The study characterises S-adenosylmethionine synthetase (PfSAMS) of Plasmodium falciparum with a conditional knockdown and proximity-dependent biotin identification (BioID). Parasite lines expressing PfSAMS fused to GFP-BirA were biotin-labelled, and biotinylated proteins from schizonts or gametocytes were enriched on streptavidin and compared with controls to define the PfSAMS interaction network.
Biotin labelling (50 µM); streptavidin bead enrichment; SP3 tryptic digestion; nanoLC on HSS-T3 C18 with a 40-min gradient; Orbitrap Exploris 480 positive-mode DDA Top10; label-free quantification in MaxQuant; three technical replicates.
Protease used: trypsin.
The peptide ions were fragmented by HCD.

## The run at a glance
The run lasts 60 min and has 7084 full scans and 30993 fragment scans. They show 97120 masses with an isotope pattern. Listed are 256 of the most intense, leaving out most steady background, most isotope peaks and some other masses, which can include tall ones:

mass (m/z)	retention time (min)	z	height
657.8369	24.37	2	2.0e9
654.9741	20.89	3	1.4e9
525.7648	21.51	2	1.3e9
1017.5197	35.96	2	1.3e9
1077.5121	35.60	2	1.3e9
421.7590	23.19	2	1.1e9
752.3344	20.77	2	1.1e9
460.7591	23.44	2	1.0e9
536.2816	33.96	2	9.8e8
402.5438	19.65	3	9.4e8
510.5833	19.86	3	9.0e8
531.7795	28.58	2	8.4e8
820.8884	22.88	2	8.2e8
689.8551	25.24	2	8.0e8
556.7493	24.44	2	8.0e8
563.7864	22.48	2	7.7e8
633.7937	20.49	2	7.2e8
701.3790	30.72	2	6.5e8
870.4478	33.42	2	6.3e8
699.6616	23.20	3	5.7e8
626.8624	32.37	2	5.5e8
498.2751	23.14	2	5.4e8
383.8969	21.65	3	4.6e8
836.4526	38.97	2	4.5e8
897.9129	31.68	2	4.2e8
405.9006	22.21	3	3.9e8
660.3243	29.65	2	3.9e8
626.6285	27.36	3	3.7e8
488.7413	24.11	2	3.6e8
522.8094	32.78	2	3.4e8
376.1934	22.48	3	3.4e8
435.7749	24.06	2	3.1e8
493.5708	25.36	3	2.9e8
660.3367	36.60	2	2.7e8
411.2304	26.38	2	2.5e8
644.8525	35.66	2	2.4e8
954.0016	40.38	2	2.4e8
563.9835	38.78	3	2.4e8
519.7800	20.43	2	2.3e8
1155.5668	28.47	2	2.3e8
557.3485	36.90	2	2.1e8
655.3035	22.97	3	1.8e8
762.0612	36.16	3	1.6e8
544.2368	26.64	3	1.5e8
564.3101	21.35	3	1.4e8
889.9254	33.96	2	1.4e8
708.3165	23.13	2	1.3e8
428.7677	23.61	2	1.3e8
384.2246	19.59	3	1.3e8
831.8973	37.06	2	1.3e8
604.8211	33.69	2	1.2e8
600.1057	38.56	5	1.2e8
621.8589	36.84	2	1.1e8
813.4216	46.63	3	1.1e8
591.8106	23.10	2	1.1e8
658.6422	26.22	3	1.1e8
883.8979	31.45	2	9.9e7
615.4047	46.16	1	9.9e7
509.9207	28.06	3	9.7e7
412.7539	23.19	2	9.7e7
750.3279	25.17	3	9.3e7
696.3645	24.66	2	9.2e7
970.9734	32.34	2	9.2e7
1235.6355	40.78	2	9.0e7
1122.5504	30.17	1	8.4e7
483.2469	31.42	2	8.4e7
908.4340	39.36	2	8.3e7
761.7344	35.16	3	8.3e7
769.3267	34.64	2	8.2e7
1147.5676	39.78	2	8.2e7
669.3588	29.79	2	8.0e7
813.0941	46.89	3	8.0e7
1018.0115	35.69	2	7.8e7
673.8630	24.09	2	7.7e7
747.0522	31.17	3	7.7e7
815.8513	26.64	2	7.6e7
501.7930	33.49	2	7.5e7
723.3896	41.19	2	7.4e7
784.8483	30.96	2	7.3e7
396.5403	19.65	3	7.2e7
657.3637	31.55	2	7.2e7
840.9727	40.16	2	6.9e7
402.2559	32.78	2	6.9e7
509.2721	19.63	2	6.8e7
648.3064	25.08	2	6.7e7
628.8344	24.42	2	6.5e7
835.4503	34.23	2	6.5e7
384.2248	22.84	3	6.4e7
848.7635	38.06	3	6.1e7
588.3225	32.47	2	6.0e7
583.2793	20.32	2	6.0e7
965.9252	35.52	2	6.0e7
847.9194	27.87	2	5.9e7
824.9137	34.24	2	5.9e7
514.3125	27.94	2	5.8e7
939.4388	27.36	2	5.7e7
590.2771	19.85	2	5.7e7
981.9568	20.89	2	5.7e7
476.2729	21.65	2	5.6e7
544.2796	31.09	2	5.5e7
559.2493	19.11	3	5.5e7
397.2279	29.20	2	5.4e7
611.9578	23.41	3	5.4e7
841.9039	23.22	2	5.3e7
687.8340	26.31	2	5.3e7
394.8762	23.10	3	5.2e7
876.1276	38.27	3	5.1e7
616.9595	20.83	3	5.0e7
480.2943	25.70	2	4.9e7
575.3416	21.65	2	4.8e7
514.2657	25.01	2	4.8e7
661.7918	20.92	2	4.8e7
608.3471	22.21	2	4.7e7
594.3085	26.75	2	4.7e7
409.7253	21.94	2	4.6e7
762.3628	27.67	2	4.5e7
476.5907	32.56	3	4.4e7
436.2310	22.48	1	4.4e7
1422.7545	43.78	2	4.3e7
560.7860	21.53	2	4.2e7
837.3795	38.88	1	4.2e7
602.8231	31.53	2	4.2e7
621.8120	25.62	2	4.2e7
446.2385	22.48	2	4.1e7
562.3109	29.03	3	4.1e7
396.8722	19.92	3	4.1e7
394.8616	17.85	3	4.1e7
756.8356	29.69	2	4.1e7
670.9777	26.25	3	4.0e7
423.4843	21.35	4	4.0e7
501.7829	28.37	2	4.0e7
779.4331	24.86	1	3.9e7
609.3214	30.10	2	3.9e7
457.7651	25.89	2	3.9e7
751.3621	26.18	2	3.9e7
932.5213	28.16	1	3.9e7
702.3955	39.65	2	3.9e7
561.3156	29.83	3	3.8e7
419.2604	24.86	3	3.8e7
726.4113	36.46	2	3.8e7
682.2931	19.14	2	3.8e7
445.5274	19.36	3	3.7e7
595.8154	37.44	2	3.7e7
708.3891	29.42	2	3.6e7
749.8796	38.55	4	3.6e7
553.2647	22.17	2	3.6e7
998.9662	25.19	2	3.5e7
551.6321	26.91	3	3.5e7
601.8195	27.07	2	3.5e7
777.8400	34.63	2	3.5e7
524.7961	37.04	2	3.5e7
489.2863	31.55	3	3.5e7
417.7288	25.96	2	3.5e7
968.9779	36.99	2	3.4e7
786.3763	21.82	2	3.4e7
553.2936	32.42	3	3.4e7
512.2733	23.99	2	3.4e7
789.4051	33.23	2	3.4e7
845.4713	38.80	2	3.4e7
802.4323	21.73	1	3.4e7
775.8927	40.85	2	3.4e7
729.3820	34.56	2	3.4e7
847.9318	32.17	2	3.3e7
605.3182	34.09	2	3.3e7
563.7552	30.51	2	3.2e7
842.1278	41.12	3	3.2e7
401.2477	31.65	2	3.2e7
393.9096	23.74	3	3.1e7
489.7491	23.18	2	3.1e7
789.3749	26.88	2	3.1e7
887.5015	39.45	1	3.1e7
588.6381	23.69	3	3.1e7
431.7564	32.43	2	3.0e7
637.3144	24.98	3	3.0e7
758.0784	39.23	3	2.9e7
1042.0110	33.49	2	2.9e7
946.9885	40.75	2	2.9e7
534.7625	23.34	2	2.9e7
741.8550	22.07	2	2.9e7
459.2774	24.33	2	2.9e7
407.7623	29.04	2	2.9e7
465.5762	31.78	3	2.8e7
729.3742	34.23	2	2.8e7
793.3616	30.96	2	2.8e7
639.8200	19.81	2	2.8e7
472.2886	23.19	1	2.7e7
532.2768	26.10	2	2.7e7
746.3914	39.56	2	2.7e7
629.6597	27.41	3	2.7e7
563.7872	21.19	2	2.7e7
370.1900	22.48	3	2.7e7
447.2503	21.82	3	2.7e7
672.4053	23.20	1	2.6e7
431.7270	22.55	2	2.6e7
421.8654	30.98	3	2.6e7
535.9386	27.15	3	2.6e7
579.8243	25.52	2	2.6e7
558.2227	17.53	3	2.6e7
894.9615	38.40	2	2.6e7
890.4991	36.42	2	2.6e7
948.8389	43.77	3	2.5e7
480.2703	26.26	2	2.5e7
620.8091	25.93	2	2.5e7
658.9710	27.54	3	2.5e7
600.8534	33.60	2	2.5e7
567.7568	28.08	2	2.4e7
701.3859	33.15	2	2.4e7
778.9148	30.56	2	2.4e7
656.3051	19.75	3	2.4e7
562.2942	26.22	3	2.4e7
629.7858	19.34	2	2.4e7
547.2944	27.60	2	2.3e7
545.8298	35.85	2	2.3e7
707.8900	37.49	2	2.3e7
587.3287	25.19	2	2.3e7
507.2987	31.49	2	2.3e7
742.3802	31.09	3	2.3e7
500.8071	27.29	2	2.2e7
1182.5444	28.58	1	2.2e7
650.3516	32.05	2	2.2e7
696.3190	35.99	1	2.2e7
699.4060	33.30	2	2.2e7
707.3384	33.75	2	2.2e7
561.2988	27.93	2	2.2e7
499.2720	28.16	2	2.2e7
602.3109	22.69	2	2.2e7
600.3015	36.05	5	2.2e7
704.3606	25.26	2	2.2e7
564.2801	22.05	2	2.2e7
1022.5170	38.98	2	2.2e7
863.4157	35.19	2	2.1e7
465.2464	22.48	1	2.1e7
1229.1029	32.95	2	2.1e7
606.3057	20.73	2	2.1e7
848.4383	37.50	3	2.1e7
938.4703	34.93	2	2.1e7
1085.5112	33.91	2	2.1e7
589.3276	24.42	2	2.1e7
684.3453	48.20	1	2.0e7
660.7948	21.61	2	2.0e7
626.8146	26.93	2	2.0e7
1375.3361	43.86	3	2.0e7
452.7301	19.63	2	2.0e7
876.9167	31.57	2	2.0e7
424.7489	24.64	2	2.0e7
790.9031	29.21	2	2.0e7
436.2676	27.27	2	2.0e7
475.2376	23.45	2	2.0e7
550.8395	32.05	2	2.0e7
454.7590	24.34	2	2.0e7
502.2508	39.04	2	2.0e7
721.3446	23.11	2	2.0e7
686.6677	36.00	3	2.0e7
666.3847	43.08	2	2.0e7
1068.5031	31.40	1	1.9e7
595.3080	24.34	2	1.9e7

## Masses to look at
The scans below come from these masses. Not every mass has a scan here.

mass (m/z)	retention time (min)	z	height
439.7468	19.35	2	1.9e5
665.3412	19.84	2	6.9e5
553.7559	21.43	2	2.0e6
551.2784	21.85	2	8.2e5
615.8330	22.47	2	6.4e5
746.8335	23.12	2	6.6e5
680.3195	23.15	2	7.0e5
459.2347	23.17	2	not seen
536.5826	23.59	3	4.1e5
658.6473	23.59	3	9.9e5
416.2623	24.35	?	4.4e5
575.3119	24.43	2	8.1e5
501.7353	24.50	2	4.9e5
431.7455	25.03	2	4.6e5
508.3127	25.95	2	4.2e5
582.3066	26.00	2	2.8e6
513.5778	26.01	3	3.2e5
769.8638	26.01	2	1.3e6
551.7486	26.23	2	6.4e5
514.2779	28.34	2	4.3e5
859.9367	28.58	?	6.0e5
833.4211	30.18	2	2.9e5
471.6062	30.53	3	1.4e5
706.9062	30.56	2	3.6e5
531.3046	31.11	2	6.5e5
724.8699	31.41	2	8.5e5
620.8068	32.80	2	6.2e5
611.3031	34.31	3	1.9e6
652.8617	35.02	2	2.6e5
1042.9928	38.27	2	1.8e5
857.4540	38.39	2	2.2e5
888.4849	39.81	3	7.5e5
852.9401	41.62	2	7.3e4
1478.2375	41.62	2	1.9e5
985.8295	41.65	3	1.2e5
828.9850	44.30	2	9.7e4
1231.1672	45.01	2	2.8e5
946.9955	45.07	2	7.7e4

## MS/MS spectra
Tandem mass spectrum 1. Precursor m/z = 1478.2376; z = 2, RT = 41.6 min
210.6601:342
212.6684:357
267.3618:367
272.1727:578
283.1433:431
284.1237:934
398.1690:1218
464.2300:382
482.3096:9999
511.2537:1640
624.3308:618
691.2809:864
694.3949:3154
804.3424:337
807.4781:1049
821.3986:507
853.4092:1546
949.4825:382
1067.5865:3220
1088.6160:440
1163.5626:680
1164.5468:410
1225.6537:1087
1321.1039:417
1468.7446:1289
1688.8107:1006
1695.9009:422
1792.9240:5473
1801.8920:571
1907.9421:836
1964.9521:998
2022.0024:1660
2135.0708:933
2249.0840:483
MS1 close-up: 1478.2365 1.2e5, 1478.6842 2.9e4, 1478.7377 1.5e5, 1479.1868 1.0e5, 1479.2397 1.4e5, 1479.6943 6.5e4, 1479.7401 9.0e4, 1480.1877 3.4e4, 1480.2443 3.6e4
Annotation:
mz,ion
272.1727,y2 +PR
482.3096,y4 +PL
694.3949,y6 +PD
807.4781,y7 +L
1067.5865,y9 +PY
1225.6537,y11 +GT
1468.7446,y13 +NE
1695.9009,y15 +NL
1792.9240,y16 +P
1907.9421,y17 +D
2022.0024,y18 +N
2135.0708,y19 +I
821.3986,b7
691.2809,b6-NH3
804.3424,b7-NH3
283.1433,a2
284.1237,internal PDA
398.1690,internal PDAN
511.2537,internal PDANL
First choice: YFPDANLINDPNLNEGTPYLPDPLPR
Certainty: 0.90
Next best: none in contention

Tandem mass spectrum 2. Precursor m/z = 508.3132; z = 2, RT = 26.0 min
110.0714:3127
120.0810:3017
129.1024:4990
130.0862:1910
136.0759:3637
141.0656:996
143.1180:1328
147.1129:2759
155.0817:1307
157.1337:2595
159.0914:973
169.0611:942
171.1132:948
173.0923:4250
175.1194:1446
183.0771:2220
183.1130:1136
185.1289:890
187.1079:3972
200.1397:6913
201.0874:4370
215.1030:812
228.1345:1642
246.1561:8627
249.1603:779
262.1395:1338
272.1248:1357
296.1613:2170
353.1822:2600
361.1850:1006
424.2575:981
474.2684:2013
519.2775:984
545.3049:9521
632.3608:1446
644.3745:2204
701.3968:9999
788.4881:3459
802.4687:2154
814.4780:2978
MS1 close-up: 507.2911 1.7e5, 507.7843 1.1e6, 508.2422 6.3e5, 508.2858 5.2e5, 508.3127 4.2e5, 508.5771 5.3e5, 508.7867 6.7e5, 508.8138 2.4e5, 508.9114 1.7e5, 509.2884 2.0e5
Annotation:
mz,ion
147.1129,y1 +K
788.4881,y7
228.1345,b2 +NI
129.1024,y1-H2O
130.0862,y1-NH3
200.1397,a2
First choice: NITTVQVLK
Certainty: 0.90
Next best: none in contention

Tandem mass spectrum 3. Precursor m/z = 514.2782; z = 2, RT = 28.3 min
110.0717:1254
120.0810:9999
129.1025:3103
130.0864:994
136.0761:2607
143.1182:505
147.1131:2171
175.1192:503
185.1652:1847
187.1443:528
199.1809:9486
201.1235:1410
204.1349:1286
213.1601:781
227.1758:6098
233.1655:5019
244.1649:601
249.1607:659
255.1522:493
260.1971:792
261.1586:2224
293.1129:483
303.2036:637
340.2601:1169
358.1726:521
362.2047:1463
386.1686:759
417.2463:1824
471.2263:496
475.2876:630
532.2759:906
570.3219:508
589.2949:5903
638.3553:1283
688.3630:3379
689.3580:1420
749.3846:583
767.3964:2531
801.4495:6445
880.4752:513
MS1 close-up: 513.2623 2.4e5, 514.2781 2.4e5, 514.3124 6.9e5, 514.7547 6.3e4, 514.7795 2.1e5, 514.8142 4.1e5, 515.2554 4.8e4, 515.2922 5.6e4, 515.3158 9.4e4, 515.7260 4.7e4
Annotation:
mz,ion
147.1131,y1 +K
362.2047,y3 +TN
475.2876,y4 +L
638.3553,y5 +Y
880.4752,y7 +LE
261.1586,b2 +FL
767.3964,b6
129.1025,y1-H2O
130.0864,y1-NH3
749.3846,b6-H2O
233.1655,a2
120.0810,immonium F
136.0761,immonium Y
First choice: FLEYLTNK
Certainty: 0.99
Next best: none in contention
Further peaks fit a co-eluting peptide: LILVGDGGVGK, charge 2, m/z 514.31; its peaks: y2 204.1349, b2 227.1758, y3 303.2036, b3 340.2601, y5 417.2463, y6 532.2759, y7 589.2949, y8 688.3630, y9 801.4495

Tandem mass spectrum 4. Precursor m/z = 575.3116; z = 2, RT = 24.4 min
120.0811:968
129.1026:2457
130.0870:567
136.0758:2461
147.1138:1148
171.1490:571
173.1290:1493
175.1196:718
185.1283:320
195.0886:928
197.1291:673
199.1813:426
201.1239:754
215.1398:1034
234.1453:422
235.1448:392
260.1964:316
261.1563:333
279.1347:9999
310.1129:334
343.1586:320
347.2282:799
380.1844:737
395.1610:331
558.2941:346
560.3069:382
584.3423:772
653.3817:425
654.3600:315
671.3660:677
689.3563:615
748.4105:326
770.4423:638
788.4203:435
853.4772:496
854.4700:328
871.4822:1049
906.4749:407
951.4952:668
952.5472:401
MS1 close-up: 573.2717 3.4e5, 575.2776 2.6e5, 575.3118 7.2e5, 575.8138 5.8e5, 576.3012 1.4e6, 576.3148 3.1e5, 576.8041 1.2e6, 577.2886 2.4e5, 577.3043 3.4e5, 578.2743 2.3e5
Annotation:
mz,ion
279.1347,y2 +PY
380.1844,y3 +T
584.3423,b5
671.3660,b6 +S
770.4423,b7 +V
871.4822,b8 +T
853.4772,b8-H2O
854.4700,b8-NH3
173.1290,internal VT-CO
201.1239,internal VT
136.0758,immonium Y
First choice: KIENVSVTPY
Certainty: 0.75
Next best: none in contention

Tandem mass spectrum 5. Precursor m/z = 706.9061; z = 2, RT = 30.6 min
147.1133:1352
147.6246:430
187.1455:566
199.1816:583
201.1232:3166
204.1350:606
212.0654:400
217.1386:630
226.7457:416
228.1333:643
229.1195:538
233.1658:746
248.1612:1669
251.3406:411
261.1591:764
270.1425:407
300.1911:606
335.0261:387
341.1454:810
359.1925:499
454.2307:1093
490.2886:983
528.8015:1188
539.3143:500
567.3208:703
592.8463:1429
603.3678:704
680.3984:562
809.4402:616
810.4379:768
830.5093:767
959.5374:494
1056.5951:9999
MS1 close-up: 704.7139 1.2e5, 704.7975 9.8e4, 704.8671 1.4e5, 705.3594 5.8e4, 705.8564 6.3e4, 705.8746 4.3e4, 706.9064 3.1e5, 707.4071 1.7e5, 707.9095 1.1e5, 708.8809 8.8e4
Annotation:
mz,ion
147.1133,y1 +K
248.1612,y2 +T
490.2886,y4 +LE
603.3678,y5 +L
959.5374,y8 +ENI
1056.5951,y9 +P
528.8015,y9^2
592.8463,y10^2 +K
229.1195,b2 +DL
810.4379,b7
359.1925,y3-H2O
201.1232,a2
228.1333,internal NI
341.1454,internal PEN
454.2307,internal PENI
680.3984,internal PENILL
First choice: DLKPENILLETK
Certainty: 0.99
Next best: none in contention

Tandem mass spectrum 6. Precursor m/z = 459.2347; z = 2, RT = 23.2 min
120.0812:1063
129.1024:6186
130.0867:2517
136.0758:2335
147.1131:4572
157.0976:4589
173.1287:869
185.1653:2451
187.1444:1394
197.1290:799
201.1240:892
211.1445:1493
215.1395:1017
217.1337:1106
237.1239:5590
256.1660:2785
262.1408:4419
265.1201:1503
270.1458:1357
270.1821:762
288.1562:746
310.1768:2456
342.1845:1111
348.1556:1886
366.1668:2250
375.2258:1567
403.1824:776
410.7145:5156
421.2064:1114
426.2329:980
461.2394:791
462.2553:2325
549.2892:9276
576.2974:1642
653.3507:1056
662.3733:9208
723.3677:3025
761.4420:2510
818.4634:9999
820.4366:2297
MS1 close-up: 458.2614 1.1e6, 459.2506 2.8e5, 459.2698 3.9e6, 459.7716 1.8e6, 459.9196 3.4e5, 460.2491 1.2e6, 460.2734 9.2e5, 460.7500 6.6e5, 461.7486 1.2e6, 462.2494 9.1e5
Annotation:
mz,ion
147.1131,y1 +K
310.1768,y2 +Y
653.3507,y5 +TIE
265.1201,b2 +TY
366.1668,b3 +T
129.1024,y1-H2O
130.0867,y1-NH3
421.2064,y3-H2O
348.1556,b3-H2O
461.2394,b4-H2O
237.1239,a2
136.0758,immonium Y
First choice: TYTIEYK
Certainty: 0.99
Next best: none in contention
Further peaks fit a co-eluting peptide: VGVISSIDK, charge 2, m/z 459.27; its peaks: b2 157.0976, b3 256.1660, y2 262.1408, y3 375.2258, y4 462.2553, y5 549.2892, y6 662.3733, y7 761.4420, y8 818.4634

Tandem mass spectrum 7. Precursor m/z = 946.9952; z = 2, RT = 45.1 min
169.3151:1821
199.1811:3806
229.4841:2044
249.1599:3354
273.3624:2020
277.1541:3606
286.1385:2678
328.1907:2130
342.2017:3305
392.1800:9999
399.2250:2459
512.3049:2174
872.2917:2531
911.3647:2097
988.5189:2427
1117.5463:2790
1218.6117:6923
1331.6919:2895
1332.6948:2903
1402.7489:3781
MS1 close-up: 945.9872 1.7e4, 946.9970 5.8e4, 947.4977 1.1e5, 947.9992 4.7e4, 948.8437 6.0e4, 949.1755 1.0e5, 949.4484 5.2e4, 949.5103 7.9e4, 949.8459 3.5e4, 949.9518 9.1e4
Annotation:
mz,ion
988.5189,y8
1117.5463,y9 +E
1218.6117,y10 +T
1331.6919,y11 +I
1402.7489,y12 +A
277.1541,b2 +LY
392.1800,b3 +D
249.1599,a2
286.1385,internal DVA
399.2250,internal DVAI
1332.6948,y11 iso1
First choice: LYDVAITEDELEELLK
Certainty: 0.90
Next best: none in contention

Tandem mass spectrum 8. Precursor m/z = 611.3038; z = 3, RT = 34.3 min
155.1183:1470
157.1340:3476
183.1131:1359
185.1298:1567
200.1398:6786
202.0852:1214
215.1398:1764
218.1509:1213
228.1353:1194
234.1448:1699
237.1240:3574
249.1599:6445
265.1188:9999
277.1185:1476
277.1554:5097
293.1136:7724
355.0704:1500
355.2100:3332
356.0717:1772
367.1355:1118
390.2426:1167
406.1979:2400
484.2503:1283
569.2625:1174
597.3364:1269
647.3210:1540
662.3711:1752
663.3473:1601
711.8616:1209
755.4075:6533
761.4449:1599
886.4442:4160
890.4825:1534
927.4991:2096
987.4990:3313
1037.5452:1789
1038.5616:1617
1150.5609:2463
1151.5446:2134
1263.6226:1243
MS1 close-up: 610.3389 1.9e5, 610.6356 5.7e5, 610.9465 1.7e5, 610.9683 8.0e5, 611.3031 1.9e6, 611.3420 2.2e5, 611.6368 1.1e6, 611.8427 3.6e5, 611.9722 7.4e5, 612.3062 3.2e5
Annotation:
mz,ion
218.1509,y2 +AK
355.2100,y3 +H
484.2503,y4 +E
597.3364,y5 +L
755.4075,y7 +GT
886.4442,y8 +M
987.4990,y9 +T
1150.5609,y10 +Y
293.1136,b2 +YE
406.1979,b3 +I
569.2625,b4 +Y
200.1398,y2-H2O
265.1188,a2
215.1398,internal TL
249.1599,internal IY-CO
277.1554,internal IY
390.2426,internal IYL
First choice: YEIYLYTMGTLEHAK
Certainty: 0.99
Next best: none in contention

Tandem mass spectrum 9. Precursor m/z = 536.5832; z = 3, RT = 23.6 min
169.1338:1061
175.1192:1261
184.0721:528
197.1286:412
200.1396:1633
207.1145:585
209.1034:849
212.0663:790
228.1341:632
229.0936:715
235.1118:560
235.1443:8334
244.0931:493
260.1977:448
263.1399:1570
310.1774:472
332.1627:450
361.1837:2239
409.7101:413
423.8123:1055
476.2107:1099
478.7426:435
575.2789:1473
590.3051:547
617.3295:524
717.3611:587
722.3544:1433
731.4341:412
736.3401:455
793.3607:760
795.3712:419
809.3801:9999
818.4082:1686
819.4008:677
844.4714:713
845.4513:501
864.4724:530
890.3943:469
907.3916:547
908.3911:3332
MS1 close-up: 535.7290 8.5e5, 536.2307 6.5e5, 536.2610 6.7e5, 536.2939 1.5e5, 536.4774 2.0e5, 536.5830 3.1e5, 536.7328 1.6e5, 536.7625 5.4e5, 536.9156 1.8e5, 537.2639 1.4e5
Annotation:
mz,ion
260.1977,y2 +IK
590.3051,y5 +SDQ
361.1837,y6^2 +M
818.4082,y7 +P
409.7101,y7^2
229.0936,b2 +NN
212.0663,b2-NH3
First choice: NNNYFHPMSDQIK
Certainty: 0.90
Next best: none in contention

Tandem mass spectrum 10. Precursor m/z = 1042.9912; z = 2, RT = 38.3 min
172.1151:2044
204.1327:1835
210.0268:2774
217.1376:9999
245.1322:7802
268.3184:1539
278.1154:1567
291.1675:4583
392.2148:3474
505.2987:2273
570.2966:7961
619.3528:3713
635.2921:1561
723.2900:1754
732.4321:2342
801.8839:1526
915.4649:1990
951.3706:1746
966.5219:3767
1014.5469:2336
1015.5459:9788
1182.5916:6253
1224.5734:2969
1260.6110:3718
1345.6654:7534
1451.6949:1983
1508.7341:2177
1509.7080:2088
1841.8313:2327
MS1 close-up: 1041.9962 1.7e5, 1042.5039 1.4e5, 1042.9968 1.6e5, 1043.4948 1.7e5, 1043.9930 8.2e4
Annotation:
mz,ion
204.1327,y2 +GK
291.1675,y3 +S
392.2148,y4 +T
505.2987,y5 +L
619.3528,y6 +N
732.4321,y7 +L
966.5219,y9 +SF
1182.5916,y11 +SE
1345.6654,y12 +Y
1508.7341,y13 +Y
245.1322,b2 +MI
723.2900,b6-NH3
217.1376,a2
278.1154,internal NY
First choice: MIMSNYYSESFLNLTSGK
Certainty: 0.99
Next best: none in contention

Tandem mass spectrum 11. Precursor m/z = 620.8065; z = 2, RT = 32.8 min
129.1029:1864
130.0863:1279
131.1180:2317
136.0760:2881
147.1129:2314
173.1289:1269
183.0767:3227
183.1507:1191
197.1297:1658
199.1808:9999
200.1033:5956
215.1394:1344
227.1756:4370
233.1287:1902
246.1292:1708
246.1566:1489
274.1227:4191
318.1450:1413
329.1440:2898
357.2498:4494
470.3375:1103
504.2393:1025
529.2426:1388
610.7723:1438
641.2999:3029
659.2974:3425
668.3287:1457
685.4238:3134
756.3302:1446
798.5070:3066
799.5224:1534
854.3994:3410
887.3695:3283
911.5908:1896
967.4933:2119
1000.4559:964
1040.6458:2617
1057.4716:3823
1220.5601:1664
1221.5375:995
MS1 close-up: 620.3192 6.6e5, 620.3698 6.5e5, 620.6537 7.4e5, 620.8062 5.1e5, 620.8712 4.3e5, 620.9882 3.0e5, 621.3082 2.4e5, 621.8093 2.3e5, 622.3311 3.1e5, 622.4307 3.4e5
Annotation:
mz,ion
147.1129,y1 +K
668.3287,y6
854.3994,y7 +W
967.4933,y8 +I
274.1227,b2 +LC[Carbamidomethyl]
129.1029,y1-H2O
130.0863,y1-NH3
246.1292,a2
First choice: LC[Carbamidomethyl]IWSESAFK
Certainty: 0.90
Next best: none in contention
Further peaks fit a co-eluting peptide: AQEILSQLPIK, charge 2, m/z 620.37; its peaks: b2 200.1033, b3 329.1440, y3 357.2498, y4 470.3375, y6 685.4238, y7 798.5070, y8 911.5908

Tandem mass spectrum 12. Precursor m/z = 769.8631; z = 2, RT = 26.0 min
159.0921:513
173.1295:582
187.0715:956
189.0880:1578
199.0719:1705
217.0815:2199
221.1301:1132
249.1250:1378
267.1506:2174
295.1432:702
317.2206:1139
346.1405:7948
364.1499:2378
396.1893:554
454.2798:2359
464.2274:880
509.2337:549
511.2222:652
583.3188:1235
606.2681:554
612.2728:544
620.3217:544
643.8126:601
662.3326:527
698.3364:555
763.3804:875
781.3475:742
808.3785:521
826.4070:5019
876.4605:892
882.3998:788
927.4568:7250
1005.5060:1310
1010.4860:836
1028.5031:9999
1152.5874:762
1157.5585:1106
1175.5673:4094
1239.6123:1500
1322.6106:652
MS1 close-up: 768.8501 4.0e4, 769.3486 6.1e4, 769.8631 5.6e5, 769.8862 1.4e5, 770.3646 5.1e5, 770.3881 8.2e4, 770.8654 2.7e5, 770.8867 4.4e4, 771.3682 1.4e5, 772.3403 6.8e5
Annotation:
mz,ion
317.2206,y3 +GLK
454.2798,y4 +H
583.3188,y5 +E
698.3364,y6 +D
826.4070,y8 +GA
927.4568,y9 +T
464.2274,y9^2
1028.5031,y10 +T
1175.5673,y11 +F
217.0815,b2 +DT
364.1499,b3 +F
511.2222,b4 +F
612.2728,b5 +T
1010.4860,y10-H2O
1157.5585,y11-H2O
199.0719,b2-H2O
346.1405,b3-H2O
189.0880,a2
187.0715,internal AD
221.1301,internal TF-CO
249.1250,internal TF
267.1506,internal FF-CO
295.1432,internal FF
396.1893,internal TFF
First choice: DTFFTTGADEHGLK
Certainty: 0.99
Next best: none in contention

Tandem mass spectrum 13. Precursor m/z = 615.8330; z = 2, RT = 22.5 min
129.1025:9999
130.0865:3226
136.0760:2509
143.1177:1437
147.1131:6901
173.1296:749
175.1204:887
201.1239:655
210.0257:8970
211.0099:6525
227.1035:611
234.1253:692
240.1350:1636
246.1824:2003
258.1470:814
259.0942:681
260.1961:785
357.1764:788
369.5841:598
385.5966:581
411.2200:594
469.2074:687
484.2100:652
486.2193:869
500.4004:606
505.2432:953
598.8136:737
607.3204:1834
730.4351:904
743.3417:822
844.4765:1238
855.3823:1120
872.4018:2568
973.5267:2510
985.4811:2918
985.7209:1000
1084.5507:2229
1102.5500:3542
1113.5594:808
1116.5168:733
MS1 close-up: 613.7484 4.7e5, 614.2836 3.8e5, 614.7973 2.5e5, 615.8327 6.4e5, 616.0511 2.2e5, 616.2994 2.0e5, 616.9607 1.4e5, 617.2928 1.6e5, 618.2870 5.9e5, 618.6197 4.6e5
Annotation:
mz,ion
147.1131,y1 +K
246.1824,y2 +V
730.4351,y6
844.4765,y7 +N
973.5267,y8 +E
1102.5500,y9 +E
258.1470,b2 +KE
872.4018,b7
985.4811,b8 +I
1084.5507,b9 +V
129.1025,y1-H2O
130.0865,y1-NH3
240.1350,b2-H2O
484.2100,b4-NH3
855.3823,b7-NH3
607.3204,p-NH3^2
259.0942,internal EE
357.1764,internal ENL
486.2193,internal EENL
First choice: KEENLEEIVK
Certainty: 0.99
Next best: none in contention

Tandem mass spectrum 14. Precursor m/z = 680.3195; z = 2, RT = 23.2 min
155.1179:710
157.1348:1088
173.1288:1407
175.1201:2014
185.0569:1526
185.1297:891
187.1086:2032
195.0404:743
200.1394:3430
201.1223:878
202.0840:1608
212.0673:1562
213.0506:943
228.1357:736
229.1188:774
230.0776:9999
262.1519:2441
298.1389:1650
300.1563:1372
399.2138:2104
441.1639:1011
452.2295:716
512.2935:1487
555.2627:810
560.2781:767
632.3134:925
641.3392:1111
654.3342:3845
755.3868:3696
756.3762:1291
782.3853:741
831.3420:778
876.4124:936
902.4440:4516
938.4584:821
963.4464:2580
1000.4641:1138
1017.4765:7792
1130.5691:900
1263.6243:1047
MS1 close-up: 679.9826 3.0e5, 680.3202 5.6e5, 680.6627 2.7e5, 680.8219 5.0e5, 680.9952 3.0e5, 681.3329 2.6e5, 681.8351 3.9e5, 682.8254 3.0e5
Annotation:
mz,ion
175.1201,y1 +R
262.1519,y2 +S
399.2138,y3 +H
512.2935,y4 +L
641.3392,y5 +E
755.3868,y6 +N
902.4440,y7 +F
1017.4765,y8 +D
1130.5691,y9 +I
230.0776,b2 +DN
1000.4641,y8-NH3
212.0673,b2-H2O
213.0506,b2-NH3
441.1639,b4-NH3
202.0840,a2
200.1394,internal NI-CO
201.1223,internal ID-CO
228.1357,internal NI
229.1188,internal ID
First choice: DNIDFNELHSR
Certainty: 0.99
Next best: none in contention

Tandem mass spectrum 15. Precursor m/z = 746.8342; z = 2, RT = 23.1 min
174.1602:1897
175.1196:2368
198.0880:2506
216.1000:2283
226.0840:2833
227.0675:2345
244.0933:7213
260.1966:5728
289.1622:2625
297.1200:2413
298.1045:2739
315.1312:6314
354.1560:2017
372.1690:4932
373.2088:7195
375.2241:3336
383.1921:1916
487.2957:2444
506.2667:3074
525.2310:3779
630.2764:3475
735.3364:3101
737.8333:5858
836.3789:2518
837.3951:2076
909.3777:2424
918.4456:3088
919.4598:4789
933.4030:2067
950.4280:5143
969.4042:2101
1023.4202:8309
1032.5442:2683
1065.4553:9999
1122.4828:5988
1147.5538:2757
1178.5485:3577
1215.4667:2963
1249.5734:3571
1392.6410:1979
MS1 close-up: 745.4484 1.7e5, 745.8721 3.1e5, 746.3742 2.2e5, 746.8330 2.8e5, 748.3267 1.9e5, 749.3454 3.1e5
Annotation:
mz,ion
260.1966,y2 +LK
375.2241,y3 +D
506.2667,y4 +M
735.3364,y6 +ND
836.3789,y7 +T
950.4280,y8 +N
1065.4553,y9 +D
1178.5485,y10 +L
1249.5734,y11 +A
244.0933,b2 +QD
315.1312,b3 +A
933.4030,y8-NH3
226.0840,b2-H2O
227.0675,b2-NH3
297.1200,b3-H2O
298.1045,b3-NH3
525.2310,b5-H2O
969.4042,b9-H2O
1215.4667,b11-H2O
216.1000,a2
737.8333,p-H2O^2
First choice: QDALDNTNDMDLK
Certainty: 0.99
Next best: none in contention

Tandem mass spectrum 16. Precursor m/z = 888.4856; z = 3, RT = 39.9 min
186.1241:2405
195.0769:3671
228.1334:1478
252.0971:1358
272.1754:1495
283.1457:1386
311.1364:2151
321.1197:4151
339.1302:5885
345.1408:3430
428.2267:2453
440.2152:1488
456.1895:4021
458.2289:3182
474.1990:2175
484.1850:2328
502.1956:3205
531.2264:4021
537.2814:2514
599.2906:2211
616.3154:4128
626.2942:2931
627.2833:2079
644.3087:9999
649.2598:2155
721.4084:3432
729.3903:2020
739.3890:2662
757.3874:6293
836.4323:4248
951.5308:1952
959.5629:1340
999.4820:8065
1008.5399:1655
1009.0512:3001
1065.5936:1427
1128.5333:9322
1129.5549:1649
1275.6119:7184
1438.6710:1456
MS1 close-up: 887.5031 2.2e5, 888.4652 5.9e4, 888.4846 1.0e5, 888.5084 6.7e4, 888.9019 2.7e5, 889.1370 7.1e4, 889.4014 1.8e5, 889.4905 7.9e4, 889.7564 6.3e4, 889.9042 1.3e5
Annotation: none made
First choice: unidentified

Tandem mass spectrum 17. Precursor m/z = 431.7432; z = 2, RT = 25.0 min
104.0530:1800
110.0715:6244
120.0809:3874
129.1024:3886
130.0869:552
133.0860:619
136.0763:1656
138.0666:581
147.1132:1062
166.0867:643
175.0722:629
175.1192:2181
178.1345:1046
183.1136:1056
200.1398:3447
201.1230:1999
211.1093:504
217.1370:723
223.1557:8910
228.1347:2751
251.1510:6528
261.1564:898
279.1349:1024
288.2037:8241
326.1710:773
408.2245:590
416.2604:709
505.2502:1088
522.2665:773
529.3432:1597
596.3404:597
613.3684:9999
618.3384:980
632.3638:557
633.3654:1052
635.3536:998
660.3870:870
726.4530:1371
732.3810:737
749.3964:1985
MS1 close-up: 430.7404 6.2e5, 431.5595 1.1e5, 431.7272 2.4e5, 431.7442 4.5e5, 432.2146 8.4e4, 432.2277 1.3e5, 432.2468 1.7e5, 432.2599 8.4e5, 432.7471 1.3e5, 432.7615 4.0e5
Annotation:
mz,ion
147.1132,y1 +K
261.1564,y2 +N
408.2245,y3 +F
522.2665,y4 +N
635.3536,y5 +L
749.3964,y6 +N
228.1347,b2 +IN
129.1024,y1-H2O
130.0869,y1-NH3
211.1093,b2-NH3
200.1398,a2
120.0809,immonium F
First choice: INLNFNK
Certainty: 0.99
Next best: none in contention

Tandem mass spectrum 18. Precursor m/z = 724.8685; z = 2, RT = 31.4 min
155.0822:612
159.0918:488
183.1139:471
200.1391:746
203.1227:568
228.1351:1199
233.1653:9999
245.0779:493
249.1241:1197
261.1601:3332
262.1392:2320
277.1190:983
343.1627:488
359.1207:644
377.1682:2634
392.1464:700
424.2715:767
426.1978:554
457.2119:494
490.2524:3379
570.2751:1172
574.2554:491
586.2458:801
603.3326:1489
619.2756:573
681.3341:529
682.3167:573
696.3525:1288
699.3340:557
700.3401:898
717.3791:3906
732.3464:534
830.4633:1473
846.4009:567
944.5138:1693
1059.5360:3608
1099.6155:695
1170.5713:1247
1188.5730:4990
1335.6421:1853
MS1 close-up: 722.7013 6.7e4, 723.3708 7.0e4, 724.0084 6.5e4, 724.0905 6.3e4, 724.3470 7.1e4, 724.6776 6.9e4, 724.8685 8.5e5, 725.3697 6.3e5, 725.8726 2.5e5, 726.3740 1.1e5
Annotation:
mz,ion
262.1392,y2 +DK
377.1682,y3 +D
490.2524,y4 +I
603.3326,y5 +I
717.3791,y6 +N
830.4633,y7 +I
944.5138,y8 +N
1059.5360,y9 +D
1188.5730,y10 +E
1335.6421,y11 +F
261.1601,b2 +IF
619.2756,b5 +EDN
732.3464,b6 +I
846.4009,b7 +N
1170.5713,b10-NH3
233.1653,a2
200.1391,internal NI-CO
228.1351,internal NI
245.0779,internal ED
249.1241,internal FE-CO
277.1190,internal FE
343.1627,internal DNI
359.1207,internal EDN
392.1464,internal FED
First choice: IFEDNINIIDDK
Certainty: 0.99
Next best: none in contention

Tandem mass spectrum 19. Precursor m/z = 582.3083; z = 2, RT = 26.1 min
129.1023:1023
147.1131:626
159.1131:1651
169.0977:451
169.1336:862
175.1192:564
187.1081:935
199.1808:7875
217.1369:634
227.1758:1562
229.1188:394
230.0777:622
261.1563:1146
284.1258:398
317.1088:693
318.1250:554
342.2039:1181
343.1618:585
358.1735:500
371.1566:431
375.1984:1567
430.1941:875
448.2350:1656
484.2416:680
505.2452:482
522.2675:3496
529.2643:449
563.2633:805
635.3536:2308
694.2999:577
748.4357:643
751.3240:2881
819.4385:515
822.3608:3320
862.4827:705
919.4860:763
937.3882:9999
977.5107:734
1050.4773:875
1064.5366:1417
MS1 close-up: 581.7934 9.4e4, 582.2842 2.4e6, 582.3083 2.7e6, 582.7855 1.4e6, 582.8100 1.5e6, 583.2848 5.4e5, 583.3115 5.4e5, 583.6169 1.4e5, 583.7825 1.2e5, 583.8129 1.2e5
Annotation:
mz,ion
147.1131,y1 +K
261.1563,y2 +N
375.1984,y3 +N
522.2675,y4 +F
635.3536,y5 +I
748.4357,y6 +L
862.4827,y7 +N
977.5107,y8 +D
1064.5366,y9 +S
187.1081,b2 +VS
529.2643,b5 +DNL
129.1023,y1-H2O
358.1735,y3-NH3
505.2452,y4-NH3
169.0977,b2-H2O
284.1258,b3-H2O
159.1131,a2
317.1088,internal SDN
343.1618,internal DNL
430.1941,internal SDNL
First choice: VSDNLIFNNK
Certainty: 0.99
Next best: none in contention
Further peaks fit a co-eluting peptide: LIDAGMDIC[Carbamidomethyl]R, charge 2, m/z 582.28; its peaks: y1 175.1192, b2 227.1758, b3 342.2039, y3 448.2350, y4 563.2633, y5 694.2999, y6 751.3240, y7 822.3608, y8 937.3882, y9 1050.4773

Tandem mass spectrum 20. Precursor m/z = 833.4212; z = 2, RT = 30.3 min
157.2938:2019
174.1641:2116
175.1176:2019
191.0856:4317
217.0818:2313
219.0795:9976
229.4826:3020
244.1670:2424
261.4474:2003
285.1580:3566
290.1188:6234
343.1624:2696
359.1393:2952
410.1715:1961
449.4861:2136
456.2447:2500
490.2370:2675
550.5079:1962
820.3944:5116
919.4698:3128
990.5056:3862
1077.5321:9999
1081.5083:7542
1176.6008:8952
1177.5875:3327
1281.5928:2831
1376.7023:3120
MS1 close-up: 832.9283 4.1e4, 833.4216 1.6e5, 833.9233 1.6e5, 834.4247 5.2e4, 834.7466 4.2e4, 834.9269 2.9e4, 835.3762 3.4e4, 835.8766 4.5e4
Annotation:
mz,ion
244.1670,y2 +PK
820.3944,y7
919.4698,y8 +V
990.5056,y9 +A
1077.5321,y10 +S
1176.6008,y11 +V
1376.7023,y13 +SI
219.0795,b2 +M[Oxidation]A
290.1188,b3 +A
490.2370,b5 +SI
359.1393,b4-H2O
191.0856,a2
First choice: M[Oxidation]AASIVSAVSNFNNPK
Certainty: 0.99
Next best: none in contention

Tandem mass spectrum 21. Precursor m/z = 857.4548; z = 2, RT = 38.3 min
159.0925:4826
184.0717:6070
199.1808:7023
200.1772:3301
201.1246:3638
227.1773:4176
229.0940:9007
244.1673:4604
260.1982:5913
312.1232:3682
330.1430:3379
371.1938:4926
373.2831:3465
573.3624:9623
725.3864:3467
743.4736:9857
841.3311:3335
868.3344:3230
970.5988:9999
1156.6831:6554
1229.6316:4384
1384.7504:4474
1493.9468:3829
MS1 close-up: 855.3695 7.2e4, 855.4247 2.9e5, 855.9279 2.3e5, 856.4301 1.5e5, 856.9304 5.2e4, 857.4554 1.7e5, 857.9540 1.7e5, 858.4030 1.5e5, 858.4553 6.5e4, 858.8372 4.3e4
Annotation:
mz,ion
260.1982,y2 +IK
373.2831,y3 +I
573.3624,y5 +EA
743.4736,y7 +GI
970.5988,y9 +NL
1156.6831,y10 +W
1384.7504,y12 +NN
229.0940,b2 +NN
330.1430,b3 +T
841.3311,b7-NH3
199.1808,internal II-CO
227.1773,internal II
371.1938,internal GIEA
159.0925,immonium W
First choice: NNTNNWNLGIEAIIK
Certainty: 0.99
Next best: none in contention

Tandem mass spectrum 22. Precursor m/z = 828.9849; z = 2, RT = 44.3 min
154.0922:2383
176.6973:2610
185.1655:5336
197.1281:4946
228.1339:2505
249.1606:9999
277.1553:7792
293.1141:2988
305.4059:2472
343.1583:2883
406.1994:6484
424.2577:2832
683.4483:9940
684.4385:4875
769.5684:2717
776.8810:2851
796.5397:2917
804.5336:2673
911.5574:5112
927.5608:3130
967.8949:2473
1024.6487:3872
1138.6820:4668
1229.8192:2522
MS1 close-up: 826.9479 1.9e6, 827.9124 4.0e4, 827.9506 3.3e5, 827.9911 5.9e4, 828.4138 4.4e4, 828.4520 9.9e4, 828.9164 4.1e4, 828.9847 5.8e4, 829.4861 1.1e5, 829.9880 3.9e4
Annotation:
mz,ion
683.4483,y6
796.5397,y7 +I
911.5574,y8 +D
1024.6487,y9 +L
1138.6820,y10 +N
277.1553,b2 +IY
406.1994,b3 +E
249.1606,a2
228.1339,internal IN
293.1141,internal YE
424.2577,internal IPNV
First choice: IYEINLDIPNVLLK
Certainty: 0.99
Next best: none in contention

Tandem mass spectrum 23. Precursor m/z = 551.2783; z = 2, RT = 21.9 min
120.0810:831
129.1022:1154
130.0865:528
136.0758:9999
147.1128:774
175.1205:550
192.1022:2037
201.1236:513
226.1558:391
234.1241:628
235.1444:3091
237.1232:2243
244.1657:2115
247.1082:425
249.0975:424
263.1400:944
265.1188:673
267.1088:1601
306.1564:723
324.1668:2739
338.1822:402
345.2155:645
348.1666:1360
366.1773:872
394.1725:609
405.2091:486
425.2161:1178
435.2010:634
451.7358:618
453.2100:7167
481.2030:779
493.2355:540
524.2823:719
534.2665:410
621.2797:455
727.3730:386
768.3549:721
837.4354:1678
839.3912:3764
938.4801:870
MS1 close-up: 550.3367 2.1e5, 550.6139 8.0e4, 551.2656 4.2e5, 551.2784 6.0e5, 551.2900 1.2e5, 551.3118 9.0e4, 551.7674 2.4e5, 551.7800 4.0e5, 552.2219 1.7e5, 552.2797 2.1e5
Annotation:
mz,ion
147.1128,y1 +K
244.1657,y2 +P
345.2155,y3 +T
837.4354,y7
938.4801,y8 +T
265.1188,b2 +YT
129.1022,y1-H2O
130.0865,y1-NH3
226.1558,y2-H2O
247.1082,b2-H2O
237.1232,a2
136.0758,immonium Y
First choice: YTTDIYTPK
Certainty: 0.99
Next best: none in contention

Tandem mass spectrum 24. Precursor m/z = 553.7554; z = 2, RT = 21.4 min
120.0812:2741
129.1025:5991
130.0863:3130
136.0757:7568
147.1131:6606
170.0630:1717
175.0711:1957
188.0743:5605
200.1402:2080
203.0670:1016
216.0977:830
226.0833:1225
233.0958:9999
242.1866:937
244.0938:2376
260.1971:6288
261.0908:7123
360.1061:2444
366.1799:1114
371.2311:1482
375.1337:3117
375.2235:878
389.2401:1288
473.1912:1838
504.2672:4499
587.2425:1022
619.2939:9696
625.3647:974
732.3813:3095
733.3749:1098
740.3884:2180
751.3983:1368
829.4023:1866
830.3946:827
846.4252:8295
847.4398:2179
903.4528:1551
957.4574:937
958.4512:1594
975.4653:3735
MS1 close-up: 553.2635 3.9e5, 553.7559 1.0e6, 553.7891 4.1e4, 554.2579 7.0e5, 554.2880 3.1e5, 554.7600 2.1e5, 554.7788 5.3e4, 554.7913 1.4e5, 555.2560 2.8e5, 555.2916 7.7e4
Annotation:
mz,ion
147.1131,y1 +K
389.2401,y3 +IE
504.2672,y4 +D
619.2939,y5 +D
732.3813,y6 +I
846.4252,y7 +N
261.0908,b2 +[Acetyl]-M[Oxidation]A
375.1337,b3 +N
129.1025,y1-H2O
130.0863,y1-NH3
371.2311,y3-H2O
829.4023,y7-NH3
233.0958,a2
473.1912,internal DDIE
First choice: [Acetyl]-M[Oxidation]ANIDDIEK
Certainty: 0.50
Next best: [Acetyl]-M[Oxidation]ANIDDEIK, probability 0.40

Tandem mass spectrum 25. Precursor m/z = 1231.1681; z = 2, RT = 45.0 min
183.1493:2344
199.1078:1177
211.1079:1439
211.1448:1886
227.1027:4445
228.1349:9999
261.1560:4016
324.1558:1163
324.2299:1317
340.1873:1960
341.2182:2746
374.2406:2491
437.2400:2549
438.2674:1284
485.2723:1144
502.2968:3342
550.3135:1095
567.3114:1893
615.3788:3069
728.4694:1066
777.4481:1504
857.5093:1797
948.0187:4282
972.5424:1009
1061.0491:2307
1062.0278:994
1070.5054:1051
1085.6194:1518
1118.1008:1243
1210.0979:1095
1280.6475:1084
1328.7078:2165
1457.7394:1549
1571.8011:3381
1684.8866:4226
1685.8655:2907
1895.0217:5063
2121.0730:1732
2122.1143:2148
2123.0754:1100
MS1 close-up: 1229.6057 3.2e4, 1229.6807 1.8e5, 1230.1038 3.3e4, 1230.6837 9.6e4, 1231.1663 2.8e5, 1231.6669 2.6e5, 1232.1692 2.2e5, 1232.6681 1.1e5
Annotation:
mz,ion
261.1560,y2 +NK
374.2406,y3 +I
502.2968,y4 +Q
615.3788,y5 +I
728.4694,y6 +I
857.5093,y7 +E
972.5424,y8 +D
1085.6194,y9 +I
1328.7078,y11 +NE
1457.7394,y12 +E
1571.8011,y13 +N
1684.8866,y14 +L
1895.0217,y16 +PI
948.0187,y16^2
2121.0730,y18 +PE
1061.0491,y18^2
228.1349,b2 +LN
341.2182,b3 +L
438.2674,b4 +P
567.3114,b5 +E
777.4481,b7 +PI
485.2723,y4-NH3
211.1079,b2-NH3
183.1493,internal LP-CO
199.1078,internal PE-CO
211.1448,internal LP
227.1027,internal PE
324.1558,internal PEP
324.2299,internal PIL
340.1873,internal LPE
437.2400,internal LPEP
First choice: LNLPEPILNENEIDEIIQINK
Certainty: 0.99
Next best: none in contention

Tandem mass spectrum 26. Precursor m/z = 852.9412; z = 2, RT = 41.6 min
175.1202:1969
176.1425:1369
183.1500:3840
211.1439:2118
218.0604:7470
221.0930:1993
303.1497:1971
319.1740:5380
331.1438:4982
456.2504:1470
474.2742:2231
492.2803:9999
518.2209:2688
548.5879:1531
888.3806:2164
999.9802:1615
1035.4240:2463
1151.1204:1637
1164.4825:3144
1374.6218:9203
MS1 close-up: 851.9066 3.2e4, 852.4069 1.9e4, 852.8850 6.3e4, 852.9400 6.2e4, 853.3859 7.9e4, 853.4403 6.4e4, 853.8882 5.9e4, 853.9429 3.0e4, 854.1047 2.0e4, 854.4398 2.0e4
Annotation: none made
First choice: none found

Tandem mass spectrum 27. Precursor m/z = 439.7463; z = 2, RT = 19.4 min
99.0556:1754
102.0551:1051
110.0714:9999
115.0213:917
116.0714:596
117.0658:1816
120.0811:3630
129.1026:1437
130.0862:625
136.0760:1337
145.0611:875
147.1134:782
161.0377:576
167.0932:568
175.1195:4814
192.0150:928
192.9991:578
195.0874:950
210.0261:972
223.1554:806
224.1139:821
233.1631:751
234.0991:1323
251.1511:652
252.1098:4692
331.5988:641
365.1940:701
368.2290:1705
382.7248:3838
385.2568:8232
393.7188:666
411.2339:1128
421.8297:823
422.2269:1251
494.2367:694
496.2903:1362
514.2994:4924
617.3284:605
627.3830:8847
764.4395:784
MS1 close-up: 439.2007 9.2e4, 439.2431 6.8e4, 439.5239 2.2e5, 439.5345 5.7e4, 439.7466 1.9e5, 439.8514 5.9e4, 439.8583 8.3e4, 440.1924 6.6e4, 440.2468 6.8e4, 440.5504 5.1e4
Annotation:
mz,ion
175.1195,y1 +R
385.2568,y3 +PL
514.2994,y4 +E
627.3830,y5 +L
764.4395,y6 +H
382.7248,y6^2
411.2339,y7^2 +G
252.1098,b3 +GGH
365.1940,b4 +L
494.2367,b5 +E
368.2290,y3-NH3
496.2903,y4-H2O
234.0991,b3-H2O
224.1139,a3
167.0932,internal GH-CO
195.0874,internal GH
223.1554,internal HL-CO
251.1511,internal HL
102.0551,immonium E
110.0714,immonium H
First choice: GGHLEPLR
Certainty: 0.99
Next best: none in contention

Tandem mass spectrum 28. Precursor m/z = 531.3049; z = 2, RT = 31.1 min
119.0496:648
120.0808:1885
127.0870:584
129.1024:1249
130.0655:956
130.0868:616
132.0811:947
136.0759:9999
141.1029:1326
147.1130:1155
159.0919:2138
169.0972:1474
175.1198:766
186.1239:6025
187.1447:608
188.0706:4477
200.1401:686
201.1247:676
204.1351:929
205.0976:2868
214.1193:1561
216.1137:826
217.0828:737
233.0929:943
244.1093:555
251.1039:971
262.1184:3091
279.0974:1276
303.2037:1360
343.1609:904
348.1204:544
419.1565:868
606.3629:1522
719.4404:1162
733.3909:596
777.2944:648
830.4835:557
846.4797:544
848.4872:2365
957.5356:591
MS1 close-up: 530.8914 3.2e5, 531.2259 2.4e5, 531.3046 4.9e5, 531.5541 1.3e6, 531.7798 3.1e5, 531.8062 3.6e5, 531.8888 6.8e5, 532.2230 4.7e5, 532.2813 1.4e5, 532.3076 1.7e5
Annotation:
mz,ion
147.1130,y1 +K
204.1351,y2 +G
303.2037,y3 +V
606.3629,y6 +GFV
719.4404,y7 +I
848.4872,y8 +E
214.1193,b2 +NV
343.1609,b3 +E
129.1024,y1-H2O
130.0868,y1-NH3
830.4835,y8-H2O
186.1239,a2
120.0808,immonium F
First choice: NVEIGFVVGK
Certainty: 0.99
Next best: none in contention

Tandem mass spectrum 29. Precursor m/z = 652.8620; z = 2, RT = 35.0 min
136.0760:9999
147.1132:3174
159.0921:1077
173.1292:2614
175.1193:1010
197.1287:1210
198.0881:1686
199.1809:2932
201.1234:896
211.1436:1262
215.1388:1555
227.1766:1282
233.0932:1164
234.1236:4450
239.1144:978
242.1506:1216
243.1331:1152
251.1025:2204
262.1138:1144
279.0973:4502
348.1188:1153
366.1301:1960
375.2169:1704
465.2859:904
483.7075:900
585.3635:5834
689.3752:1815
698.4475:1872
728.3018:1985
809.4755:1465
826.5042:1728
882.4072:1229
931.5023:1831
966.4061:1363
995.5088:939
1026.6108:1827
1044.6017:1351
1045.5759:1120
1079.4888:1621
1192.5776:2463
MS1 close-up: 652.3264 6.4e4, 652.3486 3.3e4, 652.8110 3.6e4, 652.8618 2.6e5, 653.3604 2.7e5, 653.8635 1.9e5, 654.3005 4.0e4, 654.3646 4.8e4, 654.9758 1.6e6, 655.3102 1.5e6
Annotation:
mz,ion
147.1132,y1 +K
585.3635,y5
698.4475,y6 +L
826.5042,y7 +Q
1026.6108,y9 +SI
279.0973,b2 +YD
366.1301,b3 +S
809.4755,y7-NH3
348.1188,b3-H2O
251.1025,a2
173.1292,internal SI-CO
199.1809,internal II-CO
201.1234,internal SI
211.1436,internal LP
227.1766,internal II
242.1506,internal IQ
136.0760,immonium Y
First choice: YDSIQLPIIDK
Certainty: 0.99
Next best: none in contention

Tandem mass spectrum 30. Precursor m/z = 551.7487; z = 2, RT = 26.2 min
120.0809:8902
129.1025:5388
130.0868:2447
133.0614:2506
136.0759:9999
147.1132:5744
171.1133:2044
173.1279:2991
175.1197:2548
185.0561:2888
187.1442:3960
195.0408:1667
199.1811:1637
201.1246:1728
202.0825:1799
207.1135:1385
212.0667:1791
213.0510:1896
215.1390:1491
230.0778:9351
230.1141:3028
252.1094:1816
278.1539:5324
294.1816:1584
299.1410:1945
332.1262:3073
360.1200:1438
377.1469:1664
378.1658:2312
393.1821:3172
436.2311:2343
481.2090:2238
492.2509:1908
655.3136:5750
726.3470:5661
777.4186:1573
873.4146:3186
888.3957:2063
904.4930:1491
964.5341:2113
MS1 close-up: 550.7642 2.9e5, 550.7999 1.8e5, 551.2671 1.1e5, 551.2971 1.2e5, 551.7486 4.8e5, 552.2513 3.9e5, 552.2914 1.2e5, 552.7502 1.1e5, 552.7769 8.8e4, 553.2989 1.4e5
Annotation:
mz,ion
147.1132,y1 +K
278.1539,y2 +M
393.1821,y3 +D
492.2509,y4 +V
655.3136,y5 +Y
726.3470,y6 +A
873.4146,y7 +F
230.0778,b2 +DN
377.1469,b3 +F
129.1025,y1-H2O
130.0868,y1-NH3
212.0667,b2-H2O
213.0510,b2-NH3
360.1200,b3-NH3
202.0825,a2
378.1658,internal YVD
120.0809,immonium F
136.0759,immonium Y
First choice: DNFAYVDMK
Certainty: 0.99
Next best: none in contention

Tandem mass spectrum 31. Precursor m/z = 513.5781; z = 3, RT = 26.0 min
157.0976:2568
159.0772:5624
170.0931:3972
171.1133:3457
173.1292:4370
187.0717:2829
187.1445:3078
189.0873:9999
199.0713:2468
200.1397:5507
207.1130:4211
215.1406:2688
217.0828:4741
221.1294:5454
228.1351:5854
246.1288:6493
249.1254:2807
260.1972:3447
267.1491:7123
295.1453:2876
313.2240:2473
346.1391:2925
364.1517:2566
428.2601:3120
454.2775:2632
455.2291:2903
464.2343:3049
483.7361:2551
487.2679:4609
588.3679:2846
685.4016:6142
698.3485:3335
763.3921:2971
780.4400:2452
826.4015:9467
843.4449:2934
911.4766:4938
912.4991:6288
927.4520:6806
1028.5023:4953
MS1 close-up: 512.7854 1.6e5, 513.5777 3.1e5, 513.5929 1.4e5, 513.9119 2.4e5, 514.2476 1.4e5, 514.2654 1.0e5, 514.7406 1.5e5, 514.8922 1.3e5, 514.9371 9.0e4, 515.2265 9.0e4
The same neutral mass as scan 12, in a different charge state and at about the same time. Shared peaks include scan 12's b2, b3, y4, y6, y8, y9, y9^2 and y10.
Annotation:
mz,ion
260.1972,y2 +LK
454.2775,y4 +HG
698.3485,y6 +DE
826.4015,y8 +GA
927.4520,y9 +T
464.2343,y9^2
1028.5023,y10 +T
217.0828,b2 +DT
364.1517,b3 +F
455.2291,y9-H2O^2
199.0713,b2-H2O
346.1391,b3-H2O
189.0873,a2
First choice: DTFFTTGADEHGLK
Certainty: 0.99
Next best: none in contention

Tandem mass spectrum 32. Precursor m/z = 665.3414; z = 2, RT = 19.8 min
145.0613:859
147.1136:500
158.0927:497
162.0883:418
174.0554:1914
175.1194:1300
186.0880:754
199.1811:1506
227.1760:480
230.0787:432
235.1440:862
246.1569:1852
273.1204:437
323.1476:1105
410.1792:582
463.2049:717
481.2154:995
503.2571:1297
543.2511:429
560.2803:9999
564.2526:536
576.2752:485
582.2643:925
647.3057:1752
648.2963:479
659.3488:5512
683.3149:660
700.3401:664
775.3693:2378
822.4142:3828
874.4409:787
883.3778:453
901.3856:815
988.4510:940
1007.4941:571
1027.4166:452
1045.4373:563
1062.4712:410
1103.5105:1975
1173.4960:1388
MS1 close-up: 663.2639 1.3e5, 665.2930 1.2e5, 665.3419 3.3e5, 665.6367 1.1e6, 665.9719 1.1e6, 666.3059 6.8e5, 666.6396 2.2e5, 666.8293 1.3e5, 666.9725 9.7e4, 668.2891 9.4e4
Annotation:
mz,ion
175.1194,y1 +R
576.2752,y5
647.3057,y6 +A
775.3693,y7 +Q
874.4409,y8 +V
1103.5105,y10 +DN
227.1760,b2 +IL
158.0927,y1-NH3
543.2511,y10-H2O^2
199.1811,a2
First choice: ILDNVQANAESR
Certainty: 0.99
Next best: none in contention

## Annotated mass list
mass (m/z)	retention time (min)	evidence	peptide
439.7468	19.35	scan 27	GGHLEPLR
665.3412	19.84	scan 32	ILDNVQANAESR
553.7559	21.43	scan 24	[Acetyl]-M[Oxidation]ANIDDIEK (uncertain)
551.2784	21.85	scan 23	YTTDIYTPK
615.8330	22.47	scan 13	KEENLEEIVK
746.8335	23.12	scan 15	QDALDNTNDMDLK
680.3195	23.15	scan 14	DNIDFNELHSR
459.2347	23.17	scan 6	TYTIEYK
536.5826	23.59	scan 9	NNNYFHPMSDQIK
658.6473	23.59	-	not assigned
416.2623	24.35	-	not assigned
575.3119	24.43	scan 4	KIENVSVTPY (uncertain)
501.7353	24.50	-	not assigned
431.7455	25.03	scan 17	INLNFNK
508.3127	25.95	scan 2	NITTVQVLK
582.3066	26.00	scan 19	VSDNLIFNNK
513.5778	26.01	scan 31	DTFFTTGADEHGLK
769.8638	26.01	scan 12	DTFFTTGADEHGLK
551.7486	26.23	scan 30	DNFAYVDMK
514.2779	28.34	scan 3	FLEYLTNK
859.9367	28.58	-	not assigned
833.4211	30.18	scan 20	M[Oxidation]AASIVSAVSNFNNPK
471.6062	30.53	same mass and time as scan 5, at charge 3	DLKPENILLETK
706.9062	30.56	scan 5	DLKPENILLETK
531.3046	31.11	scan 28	NVEIGFVVGK
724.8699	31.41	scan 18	IFEDNINIIDDK
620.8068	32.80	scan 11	LC[Carbamidomethyl]IWSESAFK
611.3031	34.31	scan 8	YEIYLYTMGTLEHAK
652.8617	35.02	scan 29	YDSIQLPIIDK
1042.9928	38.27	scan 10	MIMSNYYSESFLNLTSGK
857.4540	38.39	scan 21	NNTNNWNLGIEAIIK
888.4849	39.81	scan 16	not assigned
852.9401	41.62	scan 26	not assigned
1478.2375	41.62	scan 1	YFPDANLINDPNLNEGTPYLPDPLPR
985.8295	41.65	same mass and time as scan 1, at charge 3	YFPDANLINDPNLNEGTPYLPDPLPR
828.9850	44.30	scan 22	IYEINLDIPNVLLK
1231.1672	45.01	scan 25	LNLPEPILNENEIDEIIQINK
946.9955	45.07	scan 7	LYDVAITEDELEELLK